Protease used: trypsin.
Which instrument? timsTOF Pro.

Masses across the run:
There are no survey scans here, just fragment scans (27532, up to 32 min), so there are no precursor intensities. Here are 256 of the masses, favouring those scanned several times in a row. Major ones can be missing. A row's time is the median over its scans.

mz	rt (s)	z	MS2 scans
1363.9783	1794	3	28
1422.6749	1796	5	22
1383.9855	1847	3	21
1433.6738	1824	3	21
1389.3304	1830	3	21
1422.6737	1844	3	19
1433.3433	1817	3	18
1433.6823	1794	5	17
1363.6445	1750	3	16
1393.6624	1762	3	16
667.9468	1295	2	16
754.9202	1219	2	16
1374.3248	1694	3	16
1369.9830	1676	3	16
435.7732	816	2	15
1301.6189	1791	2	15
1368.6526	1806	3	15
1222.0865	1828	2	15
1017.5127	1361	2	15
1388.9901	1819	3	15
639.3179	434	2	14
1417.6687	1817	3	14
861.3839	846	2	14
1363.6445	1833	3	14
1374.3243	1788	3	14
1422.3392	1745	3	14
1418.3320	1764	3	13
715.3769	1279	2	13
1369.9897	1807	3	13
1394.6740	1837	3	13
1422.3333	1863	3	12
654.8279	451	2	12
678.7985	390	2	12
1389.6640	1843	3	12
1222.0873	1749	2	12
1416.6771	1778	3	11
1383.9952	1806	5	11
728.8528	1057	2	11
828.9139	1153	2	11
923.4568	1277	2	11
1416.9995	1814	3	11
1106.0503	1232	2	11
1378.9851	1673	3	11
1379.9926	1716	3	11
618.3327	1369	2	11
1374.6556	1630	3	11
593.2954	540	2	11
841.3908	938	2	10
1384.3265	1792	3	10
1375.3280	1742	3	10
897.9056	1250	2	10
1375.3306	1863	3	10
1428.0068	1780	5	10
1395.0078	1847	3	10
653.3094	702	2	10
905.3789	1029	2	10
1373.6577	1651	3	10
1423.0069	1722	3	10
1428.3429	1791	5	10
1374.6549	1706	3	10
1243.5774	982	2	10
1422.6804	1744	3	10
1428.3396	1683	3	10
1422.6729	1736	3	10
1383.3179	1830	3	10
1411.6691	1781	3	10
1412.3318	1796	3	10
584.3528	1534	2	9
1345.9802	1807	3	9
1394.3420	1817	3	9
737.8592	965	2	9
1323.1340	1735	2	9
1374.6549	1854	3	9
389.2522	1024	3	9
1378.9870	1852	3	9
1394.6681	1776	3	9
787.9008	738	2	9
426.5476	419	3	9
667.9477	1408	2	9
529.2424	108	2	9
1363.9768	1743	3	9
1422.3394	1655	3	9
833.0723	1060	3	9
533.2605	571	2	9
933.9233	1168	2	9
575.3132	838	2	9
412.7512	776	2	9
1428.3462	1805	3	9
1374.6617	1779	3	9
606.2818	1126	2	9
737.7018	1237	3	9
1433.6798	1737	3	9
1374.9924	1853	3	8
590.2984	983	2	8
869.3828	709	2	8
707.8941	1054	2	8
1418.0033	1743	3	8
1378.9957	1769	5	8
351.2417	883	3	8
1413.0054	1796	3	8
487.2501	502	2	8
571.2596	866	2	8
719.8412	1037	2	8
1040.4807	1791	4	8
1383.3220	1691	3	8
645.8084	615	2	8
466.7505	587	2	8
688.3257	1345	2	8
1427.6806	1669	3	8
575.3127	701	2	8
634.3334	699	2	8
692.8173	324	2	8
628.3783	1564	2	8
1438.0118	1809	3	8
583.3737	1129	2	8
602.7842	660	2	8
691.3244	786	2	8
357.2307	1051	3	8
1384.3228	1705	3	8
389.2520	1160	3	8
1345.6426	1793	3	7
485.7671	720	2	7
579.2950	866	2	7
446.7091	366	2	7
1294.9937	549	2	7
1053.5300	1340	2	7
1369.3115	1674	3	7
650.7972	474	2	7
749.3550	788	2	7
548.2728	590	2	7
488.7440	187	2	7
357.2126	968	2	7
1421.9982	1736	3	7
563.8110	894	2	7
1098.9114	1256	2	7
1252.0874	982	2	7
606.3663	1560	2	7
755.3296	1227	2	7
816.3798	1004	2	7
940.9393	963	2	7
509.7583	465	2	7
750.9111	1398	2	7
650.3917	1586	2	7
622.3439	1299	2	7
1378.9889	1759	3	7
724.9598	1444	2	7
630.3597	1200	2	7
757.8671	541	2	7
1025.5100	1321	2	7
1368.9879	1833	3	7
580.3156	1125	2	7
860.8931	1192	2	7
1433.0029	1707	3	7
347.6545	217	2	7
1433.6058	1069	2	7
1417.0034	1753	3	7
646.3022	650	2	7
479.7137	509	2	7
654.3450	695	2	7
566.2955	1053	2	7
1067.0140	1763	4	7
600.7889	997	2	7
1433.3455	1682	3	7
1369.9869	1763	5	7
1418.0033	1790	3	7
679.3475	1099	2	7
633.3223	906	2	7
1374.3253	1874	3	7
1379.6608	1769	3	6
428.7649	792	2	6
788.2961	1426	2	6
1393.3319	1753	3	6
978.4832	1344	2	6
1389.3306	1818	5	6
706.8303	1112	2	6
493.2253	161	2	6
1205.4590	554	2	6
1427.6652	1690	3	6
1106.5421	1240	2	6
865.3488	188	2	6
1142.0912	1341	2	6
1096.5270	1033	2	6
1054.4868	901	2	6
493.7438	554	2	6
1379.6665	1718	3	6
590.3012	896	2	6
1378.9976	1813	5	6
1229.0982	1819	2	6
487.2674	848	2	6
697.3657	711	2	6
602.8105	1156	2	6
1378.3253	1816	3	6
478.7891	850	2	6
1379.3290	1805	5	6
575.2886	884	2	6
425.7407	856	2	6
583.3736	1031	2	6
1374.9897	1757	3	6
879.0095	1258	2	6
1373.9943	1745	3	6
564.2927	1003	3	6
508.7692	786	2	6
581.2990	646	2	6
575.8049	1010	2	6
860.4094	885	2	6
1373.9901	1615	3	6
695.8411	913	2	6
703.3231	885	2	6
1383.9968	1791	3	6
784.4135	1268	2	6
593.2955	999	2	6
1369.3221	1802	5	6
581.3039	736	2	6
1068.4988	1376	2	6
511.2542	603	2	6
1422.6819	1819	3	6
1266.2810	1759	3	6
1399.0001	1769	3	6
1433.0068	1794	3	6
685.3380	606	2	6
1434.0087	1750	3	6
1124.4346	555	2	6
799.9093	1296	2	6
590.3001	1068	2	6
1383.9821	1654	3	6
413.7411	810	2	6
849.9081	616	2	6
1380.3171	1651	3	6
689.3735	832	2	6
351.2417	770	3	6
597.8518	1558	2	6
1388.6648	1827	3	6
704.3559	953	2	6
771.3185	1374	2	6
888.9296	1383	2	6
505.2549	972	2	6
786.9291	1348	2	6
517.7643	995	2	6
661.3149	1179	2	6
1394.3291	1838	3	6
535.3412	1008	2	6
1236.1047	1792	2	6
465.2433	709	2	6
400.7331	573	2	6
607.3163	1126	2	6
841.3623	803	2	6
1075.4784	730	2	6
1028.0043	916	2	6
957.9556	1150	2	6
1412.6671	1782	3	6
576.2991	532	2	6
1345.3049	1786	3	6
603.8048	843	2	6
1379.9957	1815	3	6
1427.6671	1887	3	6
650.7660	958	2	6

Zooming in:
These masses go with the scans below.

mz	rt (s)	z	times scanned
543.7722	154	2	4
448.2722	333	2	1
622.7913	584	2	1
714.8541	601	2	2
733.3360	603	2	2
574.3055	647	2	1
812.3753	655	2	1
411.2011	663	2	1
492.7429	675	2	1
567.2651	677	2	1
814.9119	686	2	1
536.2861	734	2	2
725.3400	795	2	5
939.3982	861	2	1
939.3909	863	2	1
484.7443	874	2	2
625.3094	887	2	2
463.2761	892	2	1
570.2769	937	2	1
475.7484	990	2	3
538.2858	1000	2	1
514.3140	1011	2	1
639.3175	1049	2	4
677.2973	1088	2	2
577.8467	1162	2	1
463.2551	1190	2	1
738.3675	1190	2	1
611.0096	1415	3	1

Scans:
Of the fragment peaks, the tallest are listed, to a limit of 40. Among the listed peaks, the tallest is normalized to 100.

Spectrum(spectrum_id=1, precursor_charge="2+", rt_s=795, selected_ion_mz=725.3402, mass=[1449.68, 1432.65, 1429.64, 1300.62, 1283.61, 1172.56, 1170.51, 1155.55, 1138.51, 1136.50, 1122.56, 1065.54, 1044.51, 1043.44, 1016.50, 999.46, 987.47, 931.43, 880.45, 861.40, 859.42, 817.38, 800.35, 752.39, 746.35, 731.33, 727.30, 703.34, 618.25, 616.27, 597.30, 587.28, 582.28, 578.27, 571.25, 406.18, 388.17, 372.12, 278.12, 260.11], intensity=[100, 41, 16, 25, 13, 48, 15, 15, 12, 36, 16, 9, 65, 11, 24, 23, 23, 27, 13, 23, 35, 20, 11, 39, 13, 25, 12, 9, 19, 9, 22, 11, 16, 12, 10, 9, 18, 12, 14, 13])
Labelled peaks:
  278.12 y2
  406.18 y3
  1136.50 y10
  597.30 b6
  817.38 b8
  931.43 b9
  1044.51 b10
  1172.56 b11
  1300.62 b12
  388.17 y3-H2O
  616.27 y5-NH3
  800.35 b8-NH3
  1155.55 b11-NH3
  578.27 b11-NH3++
  1449.68 precursor
  618.25 int PGEGYN
Match: GQKPGEGYNIQQM [0.99]

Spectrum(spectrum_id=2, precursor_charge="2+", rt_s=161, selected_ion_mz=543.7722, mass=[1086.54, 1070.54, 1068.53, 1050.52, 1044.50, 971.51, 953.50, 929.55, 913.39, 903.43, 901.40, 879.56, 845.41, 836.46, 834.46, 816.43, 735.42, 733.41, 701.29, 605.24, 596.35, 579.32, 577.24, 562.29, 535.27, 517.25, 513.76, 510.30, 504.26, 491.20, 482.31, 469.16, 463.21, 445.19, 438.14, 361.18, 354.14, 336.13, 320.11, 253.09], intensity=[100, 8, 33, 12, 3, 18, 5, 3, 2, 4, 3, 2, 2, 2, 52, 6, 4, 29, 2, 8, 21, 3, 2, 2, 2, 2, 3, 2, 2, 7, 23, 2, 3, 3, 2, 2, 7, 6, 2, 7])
Labelled peaks:
  482.31 y4
  596.35 y5
  733.41 y6
  834.46 y7
  971.51 y8
  253.09 b2
  354.14 b3
  605.24 b5
  579.32 y5-NH3
  953.50 y8-H2O
  336.13 b3-H2O
  577.24 a5
  1086.54 precursor
Match: DHTHNPPIR [0.99]

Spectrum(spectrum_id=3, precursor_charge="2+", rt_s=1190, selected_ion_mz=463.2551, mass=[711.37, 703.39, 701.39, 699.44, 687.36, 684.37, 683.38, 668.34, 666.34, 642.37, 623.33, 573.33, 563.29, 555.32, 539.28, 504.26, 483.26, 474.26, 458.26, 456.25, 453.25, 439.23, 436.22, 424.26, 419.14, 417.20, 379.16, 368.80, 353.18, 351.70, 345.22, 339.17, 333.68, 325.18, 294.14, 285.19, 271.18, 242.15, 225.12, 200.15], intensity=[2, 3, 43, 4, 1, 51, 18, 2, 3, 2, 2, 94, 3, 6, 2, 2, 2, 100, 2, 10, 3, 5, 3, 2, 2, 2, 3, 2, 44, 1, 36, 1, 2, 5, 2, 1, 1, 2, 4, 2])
Labelled peaks:
  345.22 y3
  474.26 y4
  573.33 y5
  701.39 y6
  225.12 b2
  353.18 b3
  271.18 y2-NH3
  456.25 y4-H2O
  555.32 y5-H2O
  683.38 y6-H2O
  684.37 y6-NH3
  325.18 a3
Match: (-17.03)-QIQVEGLR [0.99]

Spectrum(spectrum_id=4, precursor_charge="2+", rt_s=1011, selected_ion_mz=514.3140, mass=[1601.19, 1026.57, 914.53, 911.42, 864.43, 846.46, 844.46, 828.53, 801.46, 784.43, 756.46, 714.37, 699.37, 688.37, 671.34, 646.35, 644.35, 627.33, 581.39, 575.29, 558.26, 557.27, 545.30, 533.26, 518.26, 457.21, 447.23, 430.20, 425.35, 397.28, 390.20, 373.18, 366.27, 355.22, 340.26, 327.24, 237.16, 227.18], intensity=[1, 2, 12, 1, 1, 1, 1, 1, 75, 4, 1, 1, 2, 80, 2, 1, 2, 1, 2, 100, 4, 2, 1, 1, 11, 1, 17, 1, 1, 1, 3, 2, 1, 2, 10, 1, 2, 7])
Labelled peaks:
  390.20 y4
  447.23 y5
  518.26 y6
  575.29 y7
  688.37 y8
  801.46 y9
  914.53 y10
  227.18 b2
  340.26 b3
  581.39 b6
  373.18 y4-NH3
  430.20 y5-NH3
  557.27 y7-H2O
  558.26 y7-NH3
  671.34 y8-NH3
  784.43 y9-NH3
  397.28 int LLIG
Match: ILLIGAGGASR [0.99]

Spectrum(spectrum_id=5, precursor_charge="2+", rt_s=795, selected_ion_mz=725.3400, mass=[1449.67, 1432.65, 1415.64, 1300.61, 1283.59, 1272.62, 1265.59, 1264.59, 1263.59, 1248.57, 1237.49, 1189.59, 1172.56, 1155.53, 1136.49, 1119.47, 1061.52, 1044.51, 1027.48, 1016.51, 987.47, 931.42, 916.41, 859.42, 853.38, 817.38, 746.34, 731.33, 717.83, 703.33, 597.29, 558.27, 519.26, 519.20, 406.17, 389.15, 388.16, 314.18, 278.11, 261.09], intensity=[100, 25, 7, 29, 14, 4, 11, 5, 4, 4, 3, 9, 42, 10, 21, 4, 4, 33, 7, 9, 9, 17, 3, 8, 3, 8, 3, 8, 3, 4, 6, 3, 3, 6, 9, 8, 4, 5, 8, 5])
Same precursor as scan 1 and at about the same time. Shared peaks include that scan's b8, b9, b10, b11, b12, y2, y3 and y10.
Labelled peaks:
  278.11 y2
  406.17 y3
  519.26 y4
  853.38 y7
  1136.49 y10
  1264.59 y11
  314.18 b3
  597.29 b6
  817.38 b8
  931.42 b9
  1044.51 b10
  1172.56 b11
  1300.61 b12
  261.09 y2-NH3
  388.16 y3-H2O
  389.15 y3-NH3
  1119.47 y10-NH3
  1027.48 b10-NH3
  1283.59 b12-NH3
  1016.51 a10
  1272.62 a12
  1449.67 precursor
Match: GQKPGEGYNIQQM [0.99]

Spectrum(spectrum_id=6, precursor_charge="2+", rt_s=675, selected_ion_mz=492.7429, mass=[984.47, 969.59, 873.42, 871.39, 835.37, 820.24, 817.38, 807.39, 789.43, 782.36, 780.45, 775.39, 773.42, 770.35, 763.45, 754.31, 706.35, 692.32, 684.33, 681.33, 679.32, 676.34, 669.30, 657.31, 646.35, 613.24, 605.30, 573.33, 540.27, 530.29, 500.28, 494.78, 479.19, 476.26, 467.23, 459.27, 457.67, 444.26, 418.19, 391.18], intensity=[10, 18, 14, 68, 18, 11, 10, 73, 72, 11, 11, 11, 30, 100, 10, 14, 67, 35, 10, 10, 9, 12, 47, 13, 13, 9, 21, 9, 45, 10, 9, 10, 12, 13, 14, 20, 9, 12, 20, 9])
Labelled peaks:
  540.27 y4
  669.30 y5
  770.35 y6
  871.39 y7
  476.26 y4-CH4SO
  706.35 y6-CH4SO
Match: LTTEM(+15.99)AFR [0.98]

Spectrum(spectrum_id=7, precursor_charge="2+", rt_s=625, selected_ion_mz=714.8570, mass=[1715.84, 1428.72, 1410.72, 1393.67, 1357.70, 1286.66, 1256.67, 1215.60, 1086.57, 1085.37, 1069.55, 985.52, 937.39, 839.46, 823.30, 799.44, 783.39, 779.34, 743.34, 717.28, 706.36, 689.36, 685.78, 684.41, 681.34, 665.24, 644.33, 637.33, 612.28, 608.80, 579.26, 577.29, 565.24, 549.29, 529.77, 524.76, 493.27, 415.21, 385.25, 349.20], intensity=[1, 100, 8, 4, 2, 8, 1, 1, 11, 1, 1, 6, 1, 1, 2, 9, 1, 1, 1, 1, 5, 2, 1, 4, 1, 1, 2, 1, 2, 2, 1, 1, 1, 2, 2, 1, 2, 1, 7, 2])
Labelled peaks:
  385.25 y3
  684.41 y6
  799.44 y7
  985.52 y8
  493.27 y8++
  1357.70 y12
  612.28 b6-H2O
  1428.72 precursor
Match: ATAEAWDNGKPIR [0.75]

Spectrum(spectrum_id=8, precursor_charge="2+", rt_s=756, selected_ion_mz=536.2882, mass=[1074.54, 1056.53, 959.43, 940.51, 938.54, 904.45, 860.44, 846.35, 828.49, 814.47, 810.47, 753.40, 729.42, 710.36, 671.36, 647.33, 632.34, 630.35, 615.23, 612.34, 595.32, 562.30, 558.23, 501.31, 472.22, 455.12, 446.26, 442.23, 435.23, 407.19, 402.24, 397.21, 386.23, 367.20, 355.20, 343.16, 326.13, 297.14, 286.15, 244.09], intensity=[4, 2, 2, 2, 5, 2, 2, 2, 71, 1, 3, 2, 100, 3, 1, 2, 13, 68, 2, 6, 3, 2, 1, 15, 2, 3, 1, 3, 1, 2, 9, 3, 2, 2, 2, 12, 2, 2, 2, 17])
Labelled peaks:
  402.24 y3
  501.31 y4
  630.35 y5
  729.42 y6
  828.49 y7
  244.09 b2
  343.16 b3
  286.15 y2-NH3
  612.34 y5-H2O
  810.47 y7-H2O
  938.54 y8-H2O
  326.13 b3-NH3
Match: DQVVEVVQR [0.99]

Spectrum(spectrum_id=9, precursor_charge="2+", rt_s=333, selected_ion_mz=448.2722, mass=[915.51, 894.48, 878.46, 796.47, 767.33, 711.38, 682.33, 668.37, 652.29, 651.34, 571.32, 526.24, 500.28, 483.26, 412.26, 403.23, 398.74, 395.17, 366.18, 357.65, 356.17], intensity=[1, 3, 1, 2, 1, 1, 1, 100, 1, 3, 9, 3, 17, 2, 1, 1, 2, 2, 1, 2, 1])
Labelled peaks:
  403.23 y3
  500.28 y4
  571.32 y5
  668.37 y6
  796.47 y7
  398.74 y7++
  483.26 y4-NH3
  651.34 y6-NH3
Match: VKPAPEVR [0.99]

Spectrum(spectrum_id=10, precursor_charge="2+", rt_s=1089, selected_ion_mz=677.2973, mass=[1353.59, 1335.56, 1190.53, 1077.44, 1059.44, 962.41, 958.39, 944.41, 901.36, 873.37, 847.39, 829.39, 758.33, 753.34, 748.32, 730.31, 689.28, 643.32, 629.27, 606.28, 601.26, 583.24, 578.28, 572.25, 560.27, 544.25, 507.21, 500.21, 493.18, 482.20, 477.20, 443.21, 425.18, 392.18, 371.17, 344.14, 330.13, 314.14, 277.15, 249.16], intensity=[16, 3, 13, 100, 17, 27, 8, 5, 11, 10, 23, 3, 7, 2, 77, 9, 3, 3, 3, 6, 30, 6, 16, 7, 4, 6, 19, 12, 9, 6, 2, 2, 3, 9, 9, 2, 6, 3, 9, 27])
Labelled peaks:
  314.14 y3
  371.17 y4
  500.21 y5
  601.26 y6
  748.32 y7
  847.39 y8
  962.41 y9
  1077.44 y10
  1190.53 y11
  277.15 b2
  392.18 b3
  507.21 b4
  606.28 b5
  753.34 b6
  482.20 y5-H2O
  583.24 y6-H2O
  730.31 y7-H2O
  829.39 y8-H2O
  944.41 y9-H2O
  1059.44 y10-H2O
  249.16 a2
  1353.59 precursor
  330.13 int DDV
  344.14 int IDD
  443.21 int IDDV
  477.20 int DDVF
Match: YIDDVFTEGHGT [0.99]

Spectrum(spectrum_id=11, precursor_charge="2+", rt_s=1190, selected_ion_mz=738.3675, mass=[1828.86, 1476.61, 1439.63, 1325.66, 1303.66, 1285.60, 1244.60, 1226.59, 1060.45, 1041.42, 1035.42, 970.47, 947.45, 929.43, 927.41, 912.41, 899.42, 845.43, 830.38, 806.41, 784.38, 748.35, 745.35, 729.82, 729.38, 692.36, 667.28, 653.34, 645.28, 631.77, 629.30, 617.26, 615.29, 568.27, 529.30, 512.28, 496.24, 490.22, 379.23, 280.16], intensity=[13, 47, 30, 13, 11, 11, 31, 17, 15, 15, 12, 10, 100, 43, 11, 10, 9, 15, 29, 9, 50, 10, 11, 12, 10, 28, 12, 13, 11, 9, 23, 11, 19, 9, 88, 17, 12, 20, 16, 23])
Labelled peaks:
  529.30 y5
  692.36 y6
  784.38 b7
  947.45 b8
  1244.60 b11
  929.43 b8-H2O
  1226.59 b11-H2O
  1325.66 b12-H2O
Match: QVTTPEQYPLSVN [0.80]

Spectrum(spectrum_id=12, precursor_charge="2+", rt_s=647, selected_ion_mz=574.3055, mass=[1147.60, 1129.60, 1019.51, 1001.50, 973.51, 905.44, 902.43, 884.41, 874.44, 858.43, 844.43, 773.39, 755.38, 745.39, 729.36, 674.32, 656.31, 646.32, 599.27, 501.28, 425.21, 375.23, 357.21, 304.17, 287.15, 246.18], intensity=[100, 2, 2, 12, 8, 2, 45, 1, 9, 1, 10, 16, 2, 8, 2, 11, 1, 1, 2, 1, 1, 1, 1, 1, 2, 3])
Labelled peaks:
  246.18 y2
  375.23 y3
  844.43 y8
  304.17 b2
  674.32 b6
  773.39 b7
  902.43 b8
  1001.50 b9
  357.21 y3-H2O
  287.15 b2-NH3
  656.31 b6-H2O
  755.38 b7-H2O
  884.41 b8-H2O
  646.32 a6
  745.39 a7
  874.44 a8
  973.51 a9
  1147.60 precursor
  599.27 int PGDTVE
Match: FRPGDTVEVK [0.99]

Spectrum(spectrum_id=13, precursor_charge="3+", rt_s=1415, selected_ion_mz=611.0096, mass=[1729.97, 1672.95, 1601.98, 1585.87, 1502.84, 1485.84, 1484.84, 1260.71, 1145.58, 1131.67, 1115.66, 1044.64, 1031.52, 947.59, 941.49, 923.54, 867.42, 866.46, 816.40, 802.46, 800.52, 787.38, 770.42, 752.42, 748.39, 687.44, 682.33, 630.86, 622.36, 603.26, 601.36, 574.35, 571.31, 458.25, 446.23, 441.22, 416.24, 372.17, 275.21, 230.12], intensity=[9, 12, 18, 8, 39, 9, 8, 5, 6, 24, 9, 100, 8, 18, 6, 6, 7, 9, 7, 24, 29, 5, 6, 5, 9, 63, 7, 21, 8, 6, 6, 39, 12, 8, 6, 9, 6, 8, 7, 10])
Labelled peaks:
  275.21 y2
  574.35 y5
  687.44 y6
  800.52 y7
  947.59 y8
  1044.64 y9
  1131.67 y10
  1260.71 y11
  630.86 y11++
  1502.84 y13
  1672.95 y15
  1729.97 y16
  230.12 b3
  571.31 b6
  787.38 b8
  622.36 y11-NH3++
  1484.84 y13-H2O
  682.33 b7-H2O
  372.17 int ELE
  1485.84 y13-H2O 13C
Match: TGAVELESPFILLADKK [0.99]

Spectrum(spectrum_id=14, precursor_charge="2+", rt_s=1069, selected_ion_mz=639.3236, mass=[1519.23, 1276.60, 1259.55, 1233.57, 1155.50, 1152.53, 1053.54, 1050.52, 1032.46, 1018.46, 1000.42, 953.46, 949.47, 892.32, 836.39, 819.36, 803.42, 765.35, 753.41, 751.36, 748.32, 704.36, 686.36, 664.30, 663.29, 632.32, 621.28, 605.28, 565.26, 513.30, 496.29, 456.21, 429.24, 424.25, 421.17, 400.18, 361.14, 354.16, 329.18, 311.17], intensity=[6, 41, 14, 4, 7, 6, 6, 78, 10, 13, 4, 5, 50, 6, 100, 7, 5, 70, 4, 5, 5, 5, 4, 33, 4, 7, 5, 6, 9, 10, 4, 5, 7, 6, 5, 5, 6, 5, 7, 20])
Labelled peaks:
  664.30 y5
  765.35 y6
  836.39 y7
  949.47 y8
  1050.52 y9
  329.18 b3
  513.30 b5
  748.32 y6-NH3
  819.36 y7-NH3
  311.17 b3-H2O
  424.25 b4-H2O
Match: NITLATSESWR [0.99]

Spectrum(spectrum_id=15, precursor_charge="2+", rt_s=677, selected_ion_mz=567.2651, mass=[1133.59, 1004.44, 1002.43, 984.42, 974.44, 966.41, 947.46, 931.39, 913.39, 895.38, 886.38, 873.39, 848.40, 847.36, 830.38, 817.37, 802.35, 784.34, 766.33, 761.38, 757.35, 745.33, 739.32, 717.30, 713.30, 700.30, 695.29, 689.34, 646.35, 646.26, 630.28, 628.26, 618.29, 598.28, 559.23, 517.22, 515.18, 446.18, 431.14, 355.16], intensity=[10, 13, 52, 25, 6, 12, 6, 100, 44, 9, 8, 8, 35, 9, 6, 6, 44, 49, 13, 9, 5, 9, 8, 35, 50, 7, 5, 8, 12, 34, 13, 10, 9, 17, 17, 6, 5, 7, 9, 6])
Labelled peaks:
  848.40 y8
  947.46 y9
  802.35 b8
  931.39 b9
  1002.43 b10
  830.38 y8-H2O
  355.16 b4-H2O
  598.28 b6-H2O
  713.30 b7-H2O
  784.34 b8-H2O
  913.39 b9-H2O
  984.42 b10-H2O
  974.44 a10
  446.18 int SKDD
Match: EGVSKDDAEAL [0.99]

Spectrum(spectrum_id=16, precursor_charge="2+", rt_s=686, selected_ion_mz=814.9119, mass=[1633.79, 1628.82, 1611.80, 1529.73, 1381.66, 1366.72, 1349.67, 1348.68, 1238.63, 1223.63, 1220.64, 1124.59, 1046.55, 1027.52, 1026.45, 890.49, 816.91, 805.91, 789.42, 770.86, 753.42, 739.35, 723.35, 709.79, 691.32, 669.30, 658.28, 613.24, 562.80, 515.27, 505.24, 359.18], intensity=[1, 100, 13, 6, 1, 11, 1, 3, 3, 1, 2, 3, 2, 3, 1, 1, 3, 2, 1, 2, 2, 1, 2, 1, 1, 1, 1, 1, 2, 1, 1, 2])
Labelled peaks:
  789.42 y7
  890.49 y8
  1124.59 y10
  562.80 y10++
  1238.63 y11
  1366.72 y12
  505.24 b4
  739.35 b6
  1026.45 b9
  1381.66 b12
  1220.64 y11-H2O
  1348.68 y12-H2O
  1349.67 y12-NH3
  805.91 precursor-H2O++
  1628.82 precursor
Match: VYQNPHTGELIETK [0.99]

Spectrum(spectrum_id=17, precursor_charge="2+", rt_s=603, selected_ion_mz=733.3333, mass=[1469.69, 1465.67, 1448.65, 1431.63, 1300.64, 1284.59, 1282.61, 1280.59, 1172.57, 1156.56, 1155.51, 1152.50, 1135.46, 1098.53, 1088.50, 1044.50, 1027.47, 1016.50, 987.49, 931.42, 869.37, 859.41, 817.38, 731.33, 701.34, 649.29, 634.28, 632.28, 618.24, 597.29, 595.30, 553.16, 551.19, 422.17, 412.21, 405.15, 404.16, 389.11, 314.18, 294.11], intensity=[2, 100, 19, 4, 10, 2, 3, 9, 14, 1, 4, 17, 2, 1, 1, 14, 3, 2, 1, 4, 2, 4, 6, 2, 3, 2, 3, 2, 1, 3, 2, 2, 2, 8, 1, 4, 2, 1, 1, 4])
Against scan 1, this peptide measures about 15.99 Da heavier. The peaks in common include that scan's b6, b8, b9, b10, b11 and b12. Shifted by that mass: scan 1's y2 to 294.11, y3 to 422.17, y10 to 1152.50.
Labelled peaks:
  294.11 y2
  422.17 y3
  649.29 y5
  869.37 y7
  1152.50 y10
  1280.59 y11
  314.18 b3
  597.29 b6
  817.38 b8
  931.42 b9
  1044.50 b10
  1172.57 b11
  1300.64 b12
  404.16 y3-H2O
  405.15 y3-NH3
  1088.50 y10-CH4SO
  1135.46 y10-NH3
  632.28 y11-NH3++
  1027.47 b10-NH3
  1282.61 b12-H2O
  1016.50 a10
  701.34 precursor-CH4SO++
  1465.67 precursor
  412.21 int KPGE
Match: GQKPGEGYNIQQM(+15.99) [0.99]

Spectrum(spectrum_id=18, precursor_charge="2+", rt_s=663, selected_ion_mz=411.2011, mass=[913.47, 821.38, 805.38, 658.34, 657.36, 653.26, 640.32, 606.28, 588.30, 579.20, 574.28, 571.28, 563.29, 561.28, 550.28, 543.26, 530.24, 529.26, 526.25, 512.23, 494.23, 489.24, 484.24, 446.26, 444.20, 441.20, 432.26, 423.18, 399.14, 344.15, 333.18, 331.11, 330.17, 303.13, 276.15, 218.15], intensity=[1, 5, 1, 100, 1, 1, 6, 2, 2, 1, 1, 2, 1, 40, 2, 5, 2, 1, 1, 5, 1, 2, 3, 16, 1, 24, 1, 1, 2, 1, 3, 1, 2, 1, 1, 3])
Labelled peaks:
  218.15 y2
  333.18 y3
  446.26 y4
  561.28 y5
  658.34 y6
  640.32 y6-H2O
  344.15 int DLD
  441.20 int PDLD
  512.23 int PDLDA
Match: YPDLDAK [0.99]

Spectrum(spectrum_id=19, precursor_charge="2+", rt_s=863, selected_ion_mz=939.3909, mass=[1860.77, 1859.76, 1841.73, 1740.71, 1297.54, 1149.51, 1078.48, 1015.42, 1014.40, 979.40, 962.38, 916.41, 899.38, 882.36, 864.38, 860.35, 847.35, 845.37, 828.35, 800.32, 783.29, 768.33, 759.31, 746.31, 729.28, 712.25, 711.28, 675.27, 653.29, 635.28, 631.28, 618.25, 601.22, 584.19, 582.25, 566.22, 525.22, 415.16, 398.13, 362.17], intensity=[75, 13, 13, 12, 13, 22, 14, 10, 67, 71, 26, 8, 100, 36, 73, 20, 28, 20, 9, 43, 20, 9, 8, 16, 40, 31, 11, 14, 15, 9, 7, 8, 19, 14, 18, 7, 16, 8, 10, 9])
Labelled peaks:
  362.17 y4
  525.22 y5
  582.25 y6
  653.29 y7
  864.38 y9
  979.40 y10
  1078.48 y11
  1149.51 y12
  415.16 b5
  601.22 b7
  729.28 b9
  800.32 b10
  899.38 b11
  1014.40 b12
  635.28 y7-H2O
  847.35 y9-NH3
  962.38 y10-NH3
  398.13 b5-NH3
  584.19 b7-NH3
  711.28 b9-H2O
  712.25 b9-NH3
  783.29 b10-NH3
  882.36 b11-NH3
  1740.71 b20-H2O
Match: GGDNAGEGAAVDPNAGYGANT [0.99]

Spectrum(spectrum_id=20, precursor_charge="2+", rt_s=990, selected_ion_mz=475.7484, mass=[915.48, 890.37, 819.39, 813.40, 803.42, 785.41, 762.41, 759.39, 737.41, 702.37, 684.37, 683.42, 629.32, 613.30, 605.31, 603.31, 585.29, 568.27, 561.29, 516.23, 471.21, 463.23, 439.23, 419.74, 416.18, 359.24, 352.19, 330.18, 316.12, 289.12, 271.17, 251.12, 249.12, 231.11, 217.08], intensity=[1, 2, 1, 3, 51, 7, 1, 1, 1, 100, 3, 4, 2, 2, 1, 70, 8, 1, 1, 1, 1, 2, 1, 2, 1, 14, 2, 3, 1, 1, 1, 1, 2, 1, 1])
Labelled peaks:
  359.24 y3
  603.31 y5
  702.37 y6
  803.42 y7
  249.12 b2
  585.29 y5-H2O
  684.37 y6-H2O
  785.41 y7-H2O
  231.11 b2-H2O
  330.18 b3-H2O
Match: FTVEDAIR [0.99]

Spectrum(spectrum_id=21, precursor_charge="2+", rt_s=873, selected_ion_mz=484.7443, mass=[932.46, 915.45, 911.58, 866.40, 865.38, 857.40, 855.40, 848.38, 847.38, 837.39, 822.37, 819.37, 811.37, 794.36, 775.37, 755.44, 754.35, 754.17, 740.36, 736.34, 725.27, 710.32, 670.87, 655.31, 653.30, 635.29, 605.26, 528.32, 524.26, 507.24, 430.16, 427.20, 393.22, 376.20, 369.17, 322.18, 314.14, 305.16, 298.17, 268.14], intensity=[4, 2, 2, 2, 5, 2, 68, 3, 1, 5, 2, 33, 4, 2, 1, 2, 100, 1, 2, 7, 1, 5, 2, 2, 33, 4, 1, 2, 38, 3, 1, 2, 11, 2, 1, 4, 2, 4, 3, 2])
Relative to scan 6, the neutral mass is about 16.00 Da lighter. Shifted by that mass: that scan's y5 to 653.30, y6 to 754.35, y7 to 855.40.
Labelled peaks:
  322.18 y2
  393.22 y3
  524.26 y4
  653.30 y5
  754.35 y6
  855.40 y7
  794.36 b7
  305.16 y2-NH3
  376.20 y3-NH3
  507.24 y4-NH3
  635.29 y5-H2O
  736.34 y6-H2O
  369.17 y6-NH3++
  837.39 y7-H2O
  298.17 b3-H2O
Match: LTTEMAFR [0.99]

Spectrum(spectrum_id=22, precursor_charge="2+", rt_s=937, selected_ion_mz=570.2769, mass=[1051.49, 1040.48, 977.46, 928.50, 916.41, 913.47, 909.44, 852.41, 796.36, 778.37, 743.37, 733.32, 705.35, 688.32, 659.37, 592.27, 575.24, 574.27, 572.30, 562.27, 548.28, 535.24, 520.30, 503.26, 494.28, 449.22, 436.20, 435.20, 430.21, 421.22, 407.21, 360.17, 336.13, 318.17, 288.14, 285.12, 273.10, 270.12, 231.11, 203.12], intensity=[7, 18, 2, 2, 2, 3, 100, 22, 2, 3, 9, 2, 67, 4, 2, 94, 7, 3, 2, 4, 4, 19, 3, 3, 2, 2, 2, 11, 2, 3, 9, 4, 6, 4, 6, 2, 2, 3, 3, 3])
Labelled peaks:
  535.24 y5
  592.27 y6
  705.35 y7
  852.41 y8
  909.44 y9
  1040.48 y10
  231.11 b2
  288.14 b3
  435.20 b4
  548.28 b5
  575.24 y6-NH3
  688.32 y7-NH3
  270.12 b3-H2O
  203.12 a2
  407.21 a4
  449.22 int MGFI
Match: VMGFIGGTSDR [0.99]

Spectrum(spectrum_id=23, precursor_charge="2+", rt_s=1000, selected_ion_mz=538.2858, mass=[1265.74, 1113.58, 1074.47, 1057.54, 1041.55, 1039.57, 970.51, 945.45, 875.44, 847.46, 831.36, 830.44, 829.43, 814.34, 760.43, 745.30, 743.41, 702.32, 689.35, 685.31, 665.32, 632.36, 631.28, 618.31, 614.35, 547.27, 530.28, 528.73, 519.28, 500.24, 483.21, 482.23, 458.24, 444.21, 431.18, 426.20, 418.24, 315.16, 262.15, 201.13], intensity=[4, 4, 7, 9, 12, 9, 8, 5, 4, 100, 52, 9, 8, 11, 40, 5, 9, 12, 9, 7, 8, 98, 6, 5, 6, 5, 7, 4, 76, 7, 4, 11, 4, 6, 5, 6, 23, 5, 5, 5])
Labelled peaks:
  262.15 y2
  418.24 y4
  519.28 y5
  632.36 y6
  760.43 y7
  847.46 y8
  743.41 y7-NH3
  830.44 y8-NH3
  426.20 b4-H2O
Match: DLSQLTGVSR [0.99]

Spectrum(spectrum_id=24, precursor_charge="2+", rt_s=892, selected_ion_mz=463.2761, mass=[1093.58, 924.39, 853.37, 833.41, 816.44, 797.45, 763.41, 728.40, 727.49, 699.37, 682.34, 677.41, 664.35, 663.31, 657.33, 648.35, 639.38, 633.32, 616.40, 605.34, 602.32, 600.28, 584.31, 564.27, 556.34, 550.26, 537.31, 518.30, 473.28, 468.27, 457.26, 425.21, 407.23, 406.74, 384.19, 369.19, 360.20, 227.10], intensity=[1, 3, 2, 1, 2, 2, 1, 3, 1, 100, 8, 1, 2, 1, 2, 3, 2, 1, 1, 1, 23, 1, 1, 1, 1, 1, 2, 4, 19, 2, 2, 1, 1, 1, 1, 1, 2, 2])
Labelled peaks:
  360.20 y3
  473.28 y4
  602.32 y5
  699.37 y6
  406.74 y7++
  584.31 y5-H2O
  682.34 y6-NH3
  227.10 int PE
Match: LIPELQGR [0.95]

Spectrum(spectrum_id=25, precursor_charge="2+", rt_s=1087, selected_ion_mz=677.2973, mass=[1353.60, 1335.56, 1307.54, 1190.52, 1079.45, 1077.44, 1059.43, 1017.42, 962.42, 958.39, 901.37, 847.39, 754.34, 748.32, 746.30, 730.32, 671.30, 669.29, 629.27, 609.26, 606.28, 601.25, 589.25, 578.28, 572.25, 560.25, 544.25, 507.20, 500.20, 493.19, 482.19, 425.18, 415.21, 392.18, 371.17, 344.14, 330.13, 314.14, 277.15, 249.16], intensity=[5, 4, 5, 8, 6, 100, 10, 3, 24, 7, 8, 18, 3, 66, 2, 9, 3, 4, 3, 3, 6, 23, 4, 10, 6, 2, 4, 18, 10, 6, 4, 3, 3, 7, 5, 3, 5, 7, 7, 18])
Same precursor as scan 10 and at about the same time. Shared peaks include that scan's y4, y5, y6, y7, y8, y9, y10 and y11.
Labelled peaks:
  314.14 y3
  371.17 y4
  500.20 y5
  601.25 y6
  748.32 y7
  847.39 y8
  962.42 y9
  1077.44 y10
  1190.52 y11
  277.15 b2
  392.18 b3
  507.20 b4
  606.28 b5
  589.25 b10++
  482.19 y5-H2O
  730.32 y7-H2O
  1059.43 y10-H2O
  249.16 a2
  578.28 a5
  330.13 int DDV
  344.14 int IDD
Match: YIDDVFTEGHGT [0.99]

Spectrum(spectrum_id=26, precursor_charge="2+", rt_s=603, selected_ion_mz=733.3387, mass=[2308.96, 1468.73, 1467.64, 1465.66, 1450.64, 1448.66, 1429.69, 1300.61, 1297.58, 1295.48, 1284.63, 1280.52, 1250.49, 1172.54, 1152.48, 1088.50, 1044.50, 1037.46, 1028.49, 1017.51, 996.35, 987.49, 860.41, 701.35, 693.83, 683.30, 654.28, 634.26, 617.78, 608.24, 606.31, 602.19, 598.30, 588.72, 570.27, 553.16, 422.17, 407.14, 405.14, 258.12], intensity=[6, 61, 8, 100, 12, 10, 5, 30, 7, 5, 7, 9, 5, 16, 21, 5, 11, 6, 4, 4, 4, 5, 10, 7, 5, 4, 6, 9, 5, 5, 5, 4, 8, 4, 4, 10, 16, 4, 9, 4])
Labelled peaks:
  422.17 y3
  1152.48 y10
  1044.50 b10
  1300.61 b12
  405.14 y3-NH3
  1088.50 y10-CH4SO
Match: GQKPGEGYNIQQM(+15.99) [0.45]

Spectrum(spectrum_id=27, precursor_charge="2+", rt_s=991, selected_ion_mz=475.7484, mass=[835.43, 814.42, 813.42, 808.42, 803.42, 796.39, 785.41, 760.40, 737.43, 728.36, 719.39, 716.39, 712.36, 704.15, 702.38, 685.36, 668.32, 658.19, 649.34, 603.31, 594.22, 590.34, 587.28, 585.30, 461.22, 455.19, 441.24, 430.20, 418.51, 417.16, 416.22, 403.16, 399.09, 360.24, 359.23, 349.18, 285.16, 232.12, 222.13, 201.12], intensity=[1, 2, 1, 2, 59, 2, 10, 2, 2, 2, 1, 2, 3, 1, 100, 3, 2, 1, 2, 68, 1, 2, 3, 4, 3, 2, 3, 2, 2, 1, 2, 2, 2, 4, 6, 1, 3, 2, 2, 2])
The same precursor as scan 20 and at about the same time. Recurring here: that scan's y3, y5, y6 and y7.
Labelled peaks:
  359.23 y3
  603.31 y5
  702.38 y6
  803.42 y7
  585.30 y5-H2O
  685.36 y6-NH3
  785.41 y7-H2O
Match: FTVEDAIR [0.95]

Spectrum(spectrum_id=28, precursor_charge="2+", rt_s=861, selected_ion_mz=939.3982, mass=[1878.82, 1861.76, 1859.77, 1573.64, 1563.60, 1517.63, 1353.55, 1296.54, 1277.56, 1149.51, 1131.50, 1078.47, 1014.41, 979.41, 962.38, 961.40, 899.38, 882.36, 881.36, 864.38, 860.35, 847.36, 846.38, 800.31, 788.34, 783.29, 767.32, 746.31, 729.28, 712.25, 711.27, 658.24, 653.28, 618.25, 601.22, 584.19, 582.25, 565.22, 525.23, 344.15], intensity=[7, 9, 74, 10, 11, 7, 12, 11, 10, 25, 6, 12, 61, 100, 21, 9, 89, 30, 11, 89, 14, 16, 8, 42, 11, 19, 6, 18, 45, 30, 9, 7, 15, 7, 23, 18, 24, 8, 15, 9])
The same precursor as scan 19 and at about the same time. The peaks in common include scan 19's b12, y5, y6, y7, y9, y10, y11 and y12.
Labelled peaks:
  525.23 y5
  582.25 y6
  653.28 y7
  767.32 y8
  864.38 y9
  979.41 y10
  1078.47 y11
  1149.51 y12
  1277.56 y14
  601.22 b7
  658.24 b8
  729.28 b9
  800.31 b10
  899.38 b11
  1014.41 b12
  1296.54 b15
  1353.55 b16
  1573.64 b18
  565.22 y6-NH3
  846.38 y9-H2O
  847.36 y9-NH3
  961.40 y10-H2O
  962.38 y10-NH3
  1131.50 y12-H2O
  1517.63 y17-NH3
  584.19 b7-NH3
  711.27 b9-H2O
  712.25 b9-NH3
  783.29 b10-NH3
  881.36 b11-H2O
  882.36 b11-NH3
Match: GGDNAGEGAAVDPNAGYGANT [0.99]

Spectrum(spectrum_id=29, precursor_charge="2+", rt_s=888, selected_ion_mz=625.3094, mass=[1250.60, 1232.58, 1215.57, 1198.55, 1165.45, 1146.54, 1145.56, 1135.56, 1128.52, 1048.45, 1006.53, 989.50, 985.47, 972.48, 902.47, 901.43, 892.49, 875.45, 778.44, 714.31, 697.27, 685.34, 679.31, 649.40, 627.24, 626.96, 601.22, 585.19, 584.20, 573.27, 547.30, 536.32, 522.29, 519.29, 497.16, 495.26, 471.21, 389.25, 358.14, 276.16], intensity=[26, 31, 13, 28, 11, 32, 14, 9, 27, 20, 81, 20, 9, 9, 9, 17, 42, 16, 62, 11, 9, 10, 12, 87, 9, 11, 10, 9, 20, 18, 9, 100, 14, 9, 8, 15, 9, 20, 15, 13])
Labelled peaks:
  276.16 y2
  389.25 y3
  536.32 y4
  649.40 y5
  778.44 y6
  892.49 y7
  1006.53 y8
  1135.56 y9
  358.14 b3
  601.22 b5
  714.31 b6
  519.29 y4-NH3
  875.45 y7-NH3
  989.50 y8-NH3
  495.26 y8-NH3++
  584.20 b5-NH3
  697.27 b6-NH3
Match: NENNEIFITR [0.99]

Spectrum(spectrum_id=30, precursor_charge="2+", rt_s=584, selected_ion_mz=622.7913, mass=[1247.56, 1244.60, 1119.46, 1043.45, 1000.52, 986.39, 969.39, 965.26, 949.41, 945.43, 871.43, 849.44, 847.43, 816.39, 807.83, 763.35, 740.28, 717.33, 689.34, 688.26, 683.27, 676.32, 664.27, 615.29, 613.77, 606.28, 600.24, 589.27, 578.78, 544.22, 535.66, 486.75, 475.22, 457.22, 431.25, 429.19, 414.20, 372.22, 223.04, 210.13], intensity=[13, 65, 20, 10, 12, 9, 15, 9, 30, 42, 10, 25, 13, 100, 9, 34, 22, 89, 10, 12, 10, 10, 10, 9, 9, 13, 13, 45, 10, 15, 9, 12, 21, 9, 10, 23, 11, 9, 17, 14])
Labelled peaks:
  475.22 y4
  589.27 y5
  717.33 y6
  816.39 y7
  945.43 y8
  429.19 b4
  457.22 y4-H2O
Match: DALEVQNGNER [0.99]

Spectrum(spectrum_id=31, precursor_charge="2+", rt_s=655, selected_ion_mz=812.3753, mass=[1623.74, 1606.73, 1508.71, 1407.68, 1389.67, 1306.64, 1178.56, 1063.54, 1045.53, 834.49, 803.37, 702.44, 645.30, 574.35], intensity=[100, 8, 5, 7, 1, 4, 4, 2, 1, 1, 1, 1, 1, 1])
Labelled peaks:
  574.35 y5
  702.44 y6
  1063.54 y9
  1178.56 y10
  1306.64 y11
  1407.68 y12
  1508.71 y13
  1045.53 y9-H2O
  645.30 y11-NH3++
  1389.67 y12-H2O
  803.37 precursor-H2O++
  1623.74 precursor
Match: DTTQDDDMKQSIVK [0.99]

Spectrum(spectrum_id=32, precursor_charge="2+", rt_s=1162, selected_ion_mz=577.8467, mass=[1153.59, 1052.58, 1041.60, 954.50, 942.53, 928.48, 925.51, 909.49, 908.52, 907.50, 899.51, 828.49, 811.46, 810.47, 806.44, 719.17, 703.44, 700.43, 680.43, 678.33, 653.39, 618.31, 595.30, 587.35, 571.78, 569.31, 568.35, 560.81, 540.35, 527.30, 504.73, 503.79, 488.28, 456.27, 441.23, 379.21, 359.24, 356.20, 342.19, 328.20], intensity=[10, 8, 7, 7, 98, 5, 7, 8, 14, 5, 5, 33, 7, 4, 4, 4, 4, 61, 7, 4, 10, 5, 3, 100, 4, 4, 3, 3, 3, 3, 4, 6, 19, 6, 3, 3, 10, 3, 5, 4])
Labelled peaks:
  359.24 y3
  488.28 y4
  587.35 y5
  700.43 y6
  828.49 y7
  942.53 y8
  1041.60 y9
  568.35 b5
  810.47 y7-H2O
  811.46 y7-NH3
  925.51 y8-NH3
Match: LVNQIVELAR [0.99]

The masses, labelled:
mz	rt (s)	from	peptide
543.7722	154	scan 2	DHTHNPPIR
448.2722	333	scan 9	VKPAPEVR
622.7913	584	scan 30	DALEVQNGNER
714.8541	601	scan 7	ATAEAWDNGKPIR (uncertain)
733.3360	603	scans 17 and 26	GQKPGEGYNIQQM(+15.99)
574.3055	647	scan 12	FRPGDTVEVK
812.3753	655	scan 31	DTTQDDDMKQSIVK
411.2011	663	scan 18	YPDLDAK
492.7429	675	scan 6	LTTEM(+15.99)AFR
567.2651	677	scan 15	EGVSKDDAEAL
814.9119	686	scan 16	VYQNPHTGELIETK
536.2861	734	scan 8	DQVVEVVQR
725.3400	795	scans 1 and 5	GQKPGEGYNIQQM
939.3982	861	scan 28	GGDNAGEGAAVDPNAGYGANT
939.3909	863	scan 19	GGDNAGEGAAVDPNAGYGANT
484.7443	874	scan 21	LTTEMAFR
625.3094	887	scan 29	NENNEIFITR
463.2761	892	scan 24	LIPELQGR
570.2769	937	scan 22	VMGFIGGTSDR
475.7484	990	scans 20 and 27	FTVEDAIR
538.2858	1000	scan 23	DLSQLTGVSR
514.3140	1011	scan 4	ILLIGAGGASR
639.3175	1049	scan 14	NITLATSESWR
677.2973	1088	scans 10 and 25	YIDDVFTEGHGT
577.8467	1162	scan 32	LVNQIVELAR
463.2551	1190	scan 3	(-17.03)-QIQVEGLR
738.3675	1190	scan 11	QVTTPEQYPLSVN (uncertain)
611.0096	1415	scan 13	TGAVELESPFILLADKK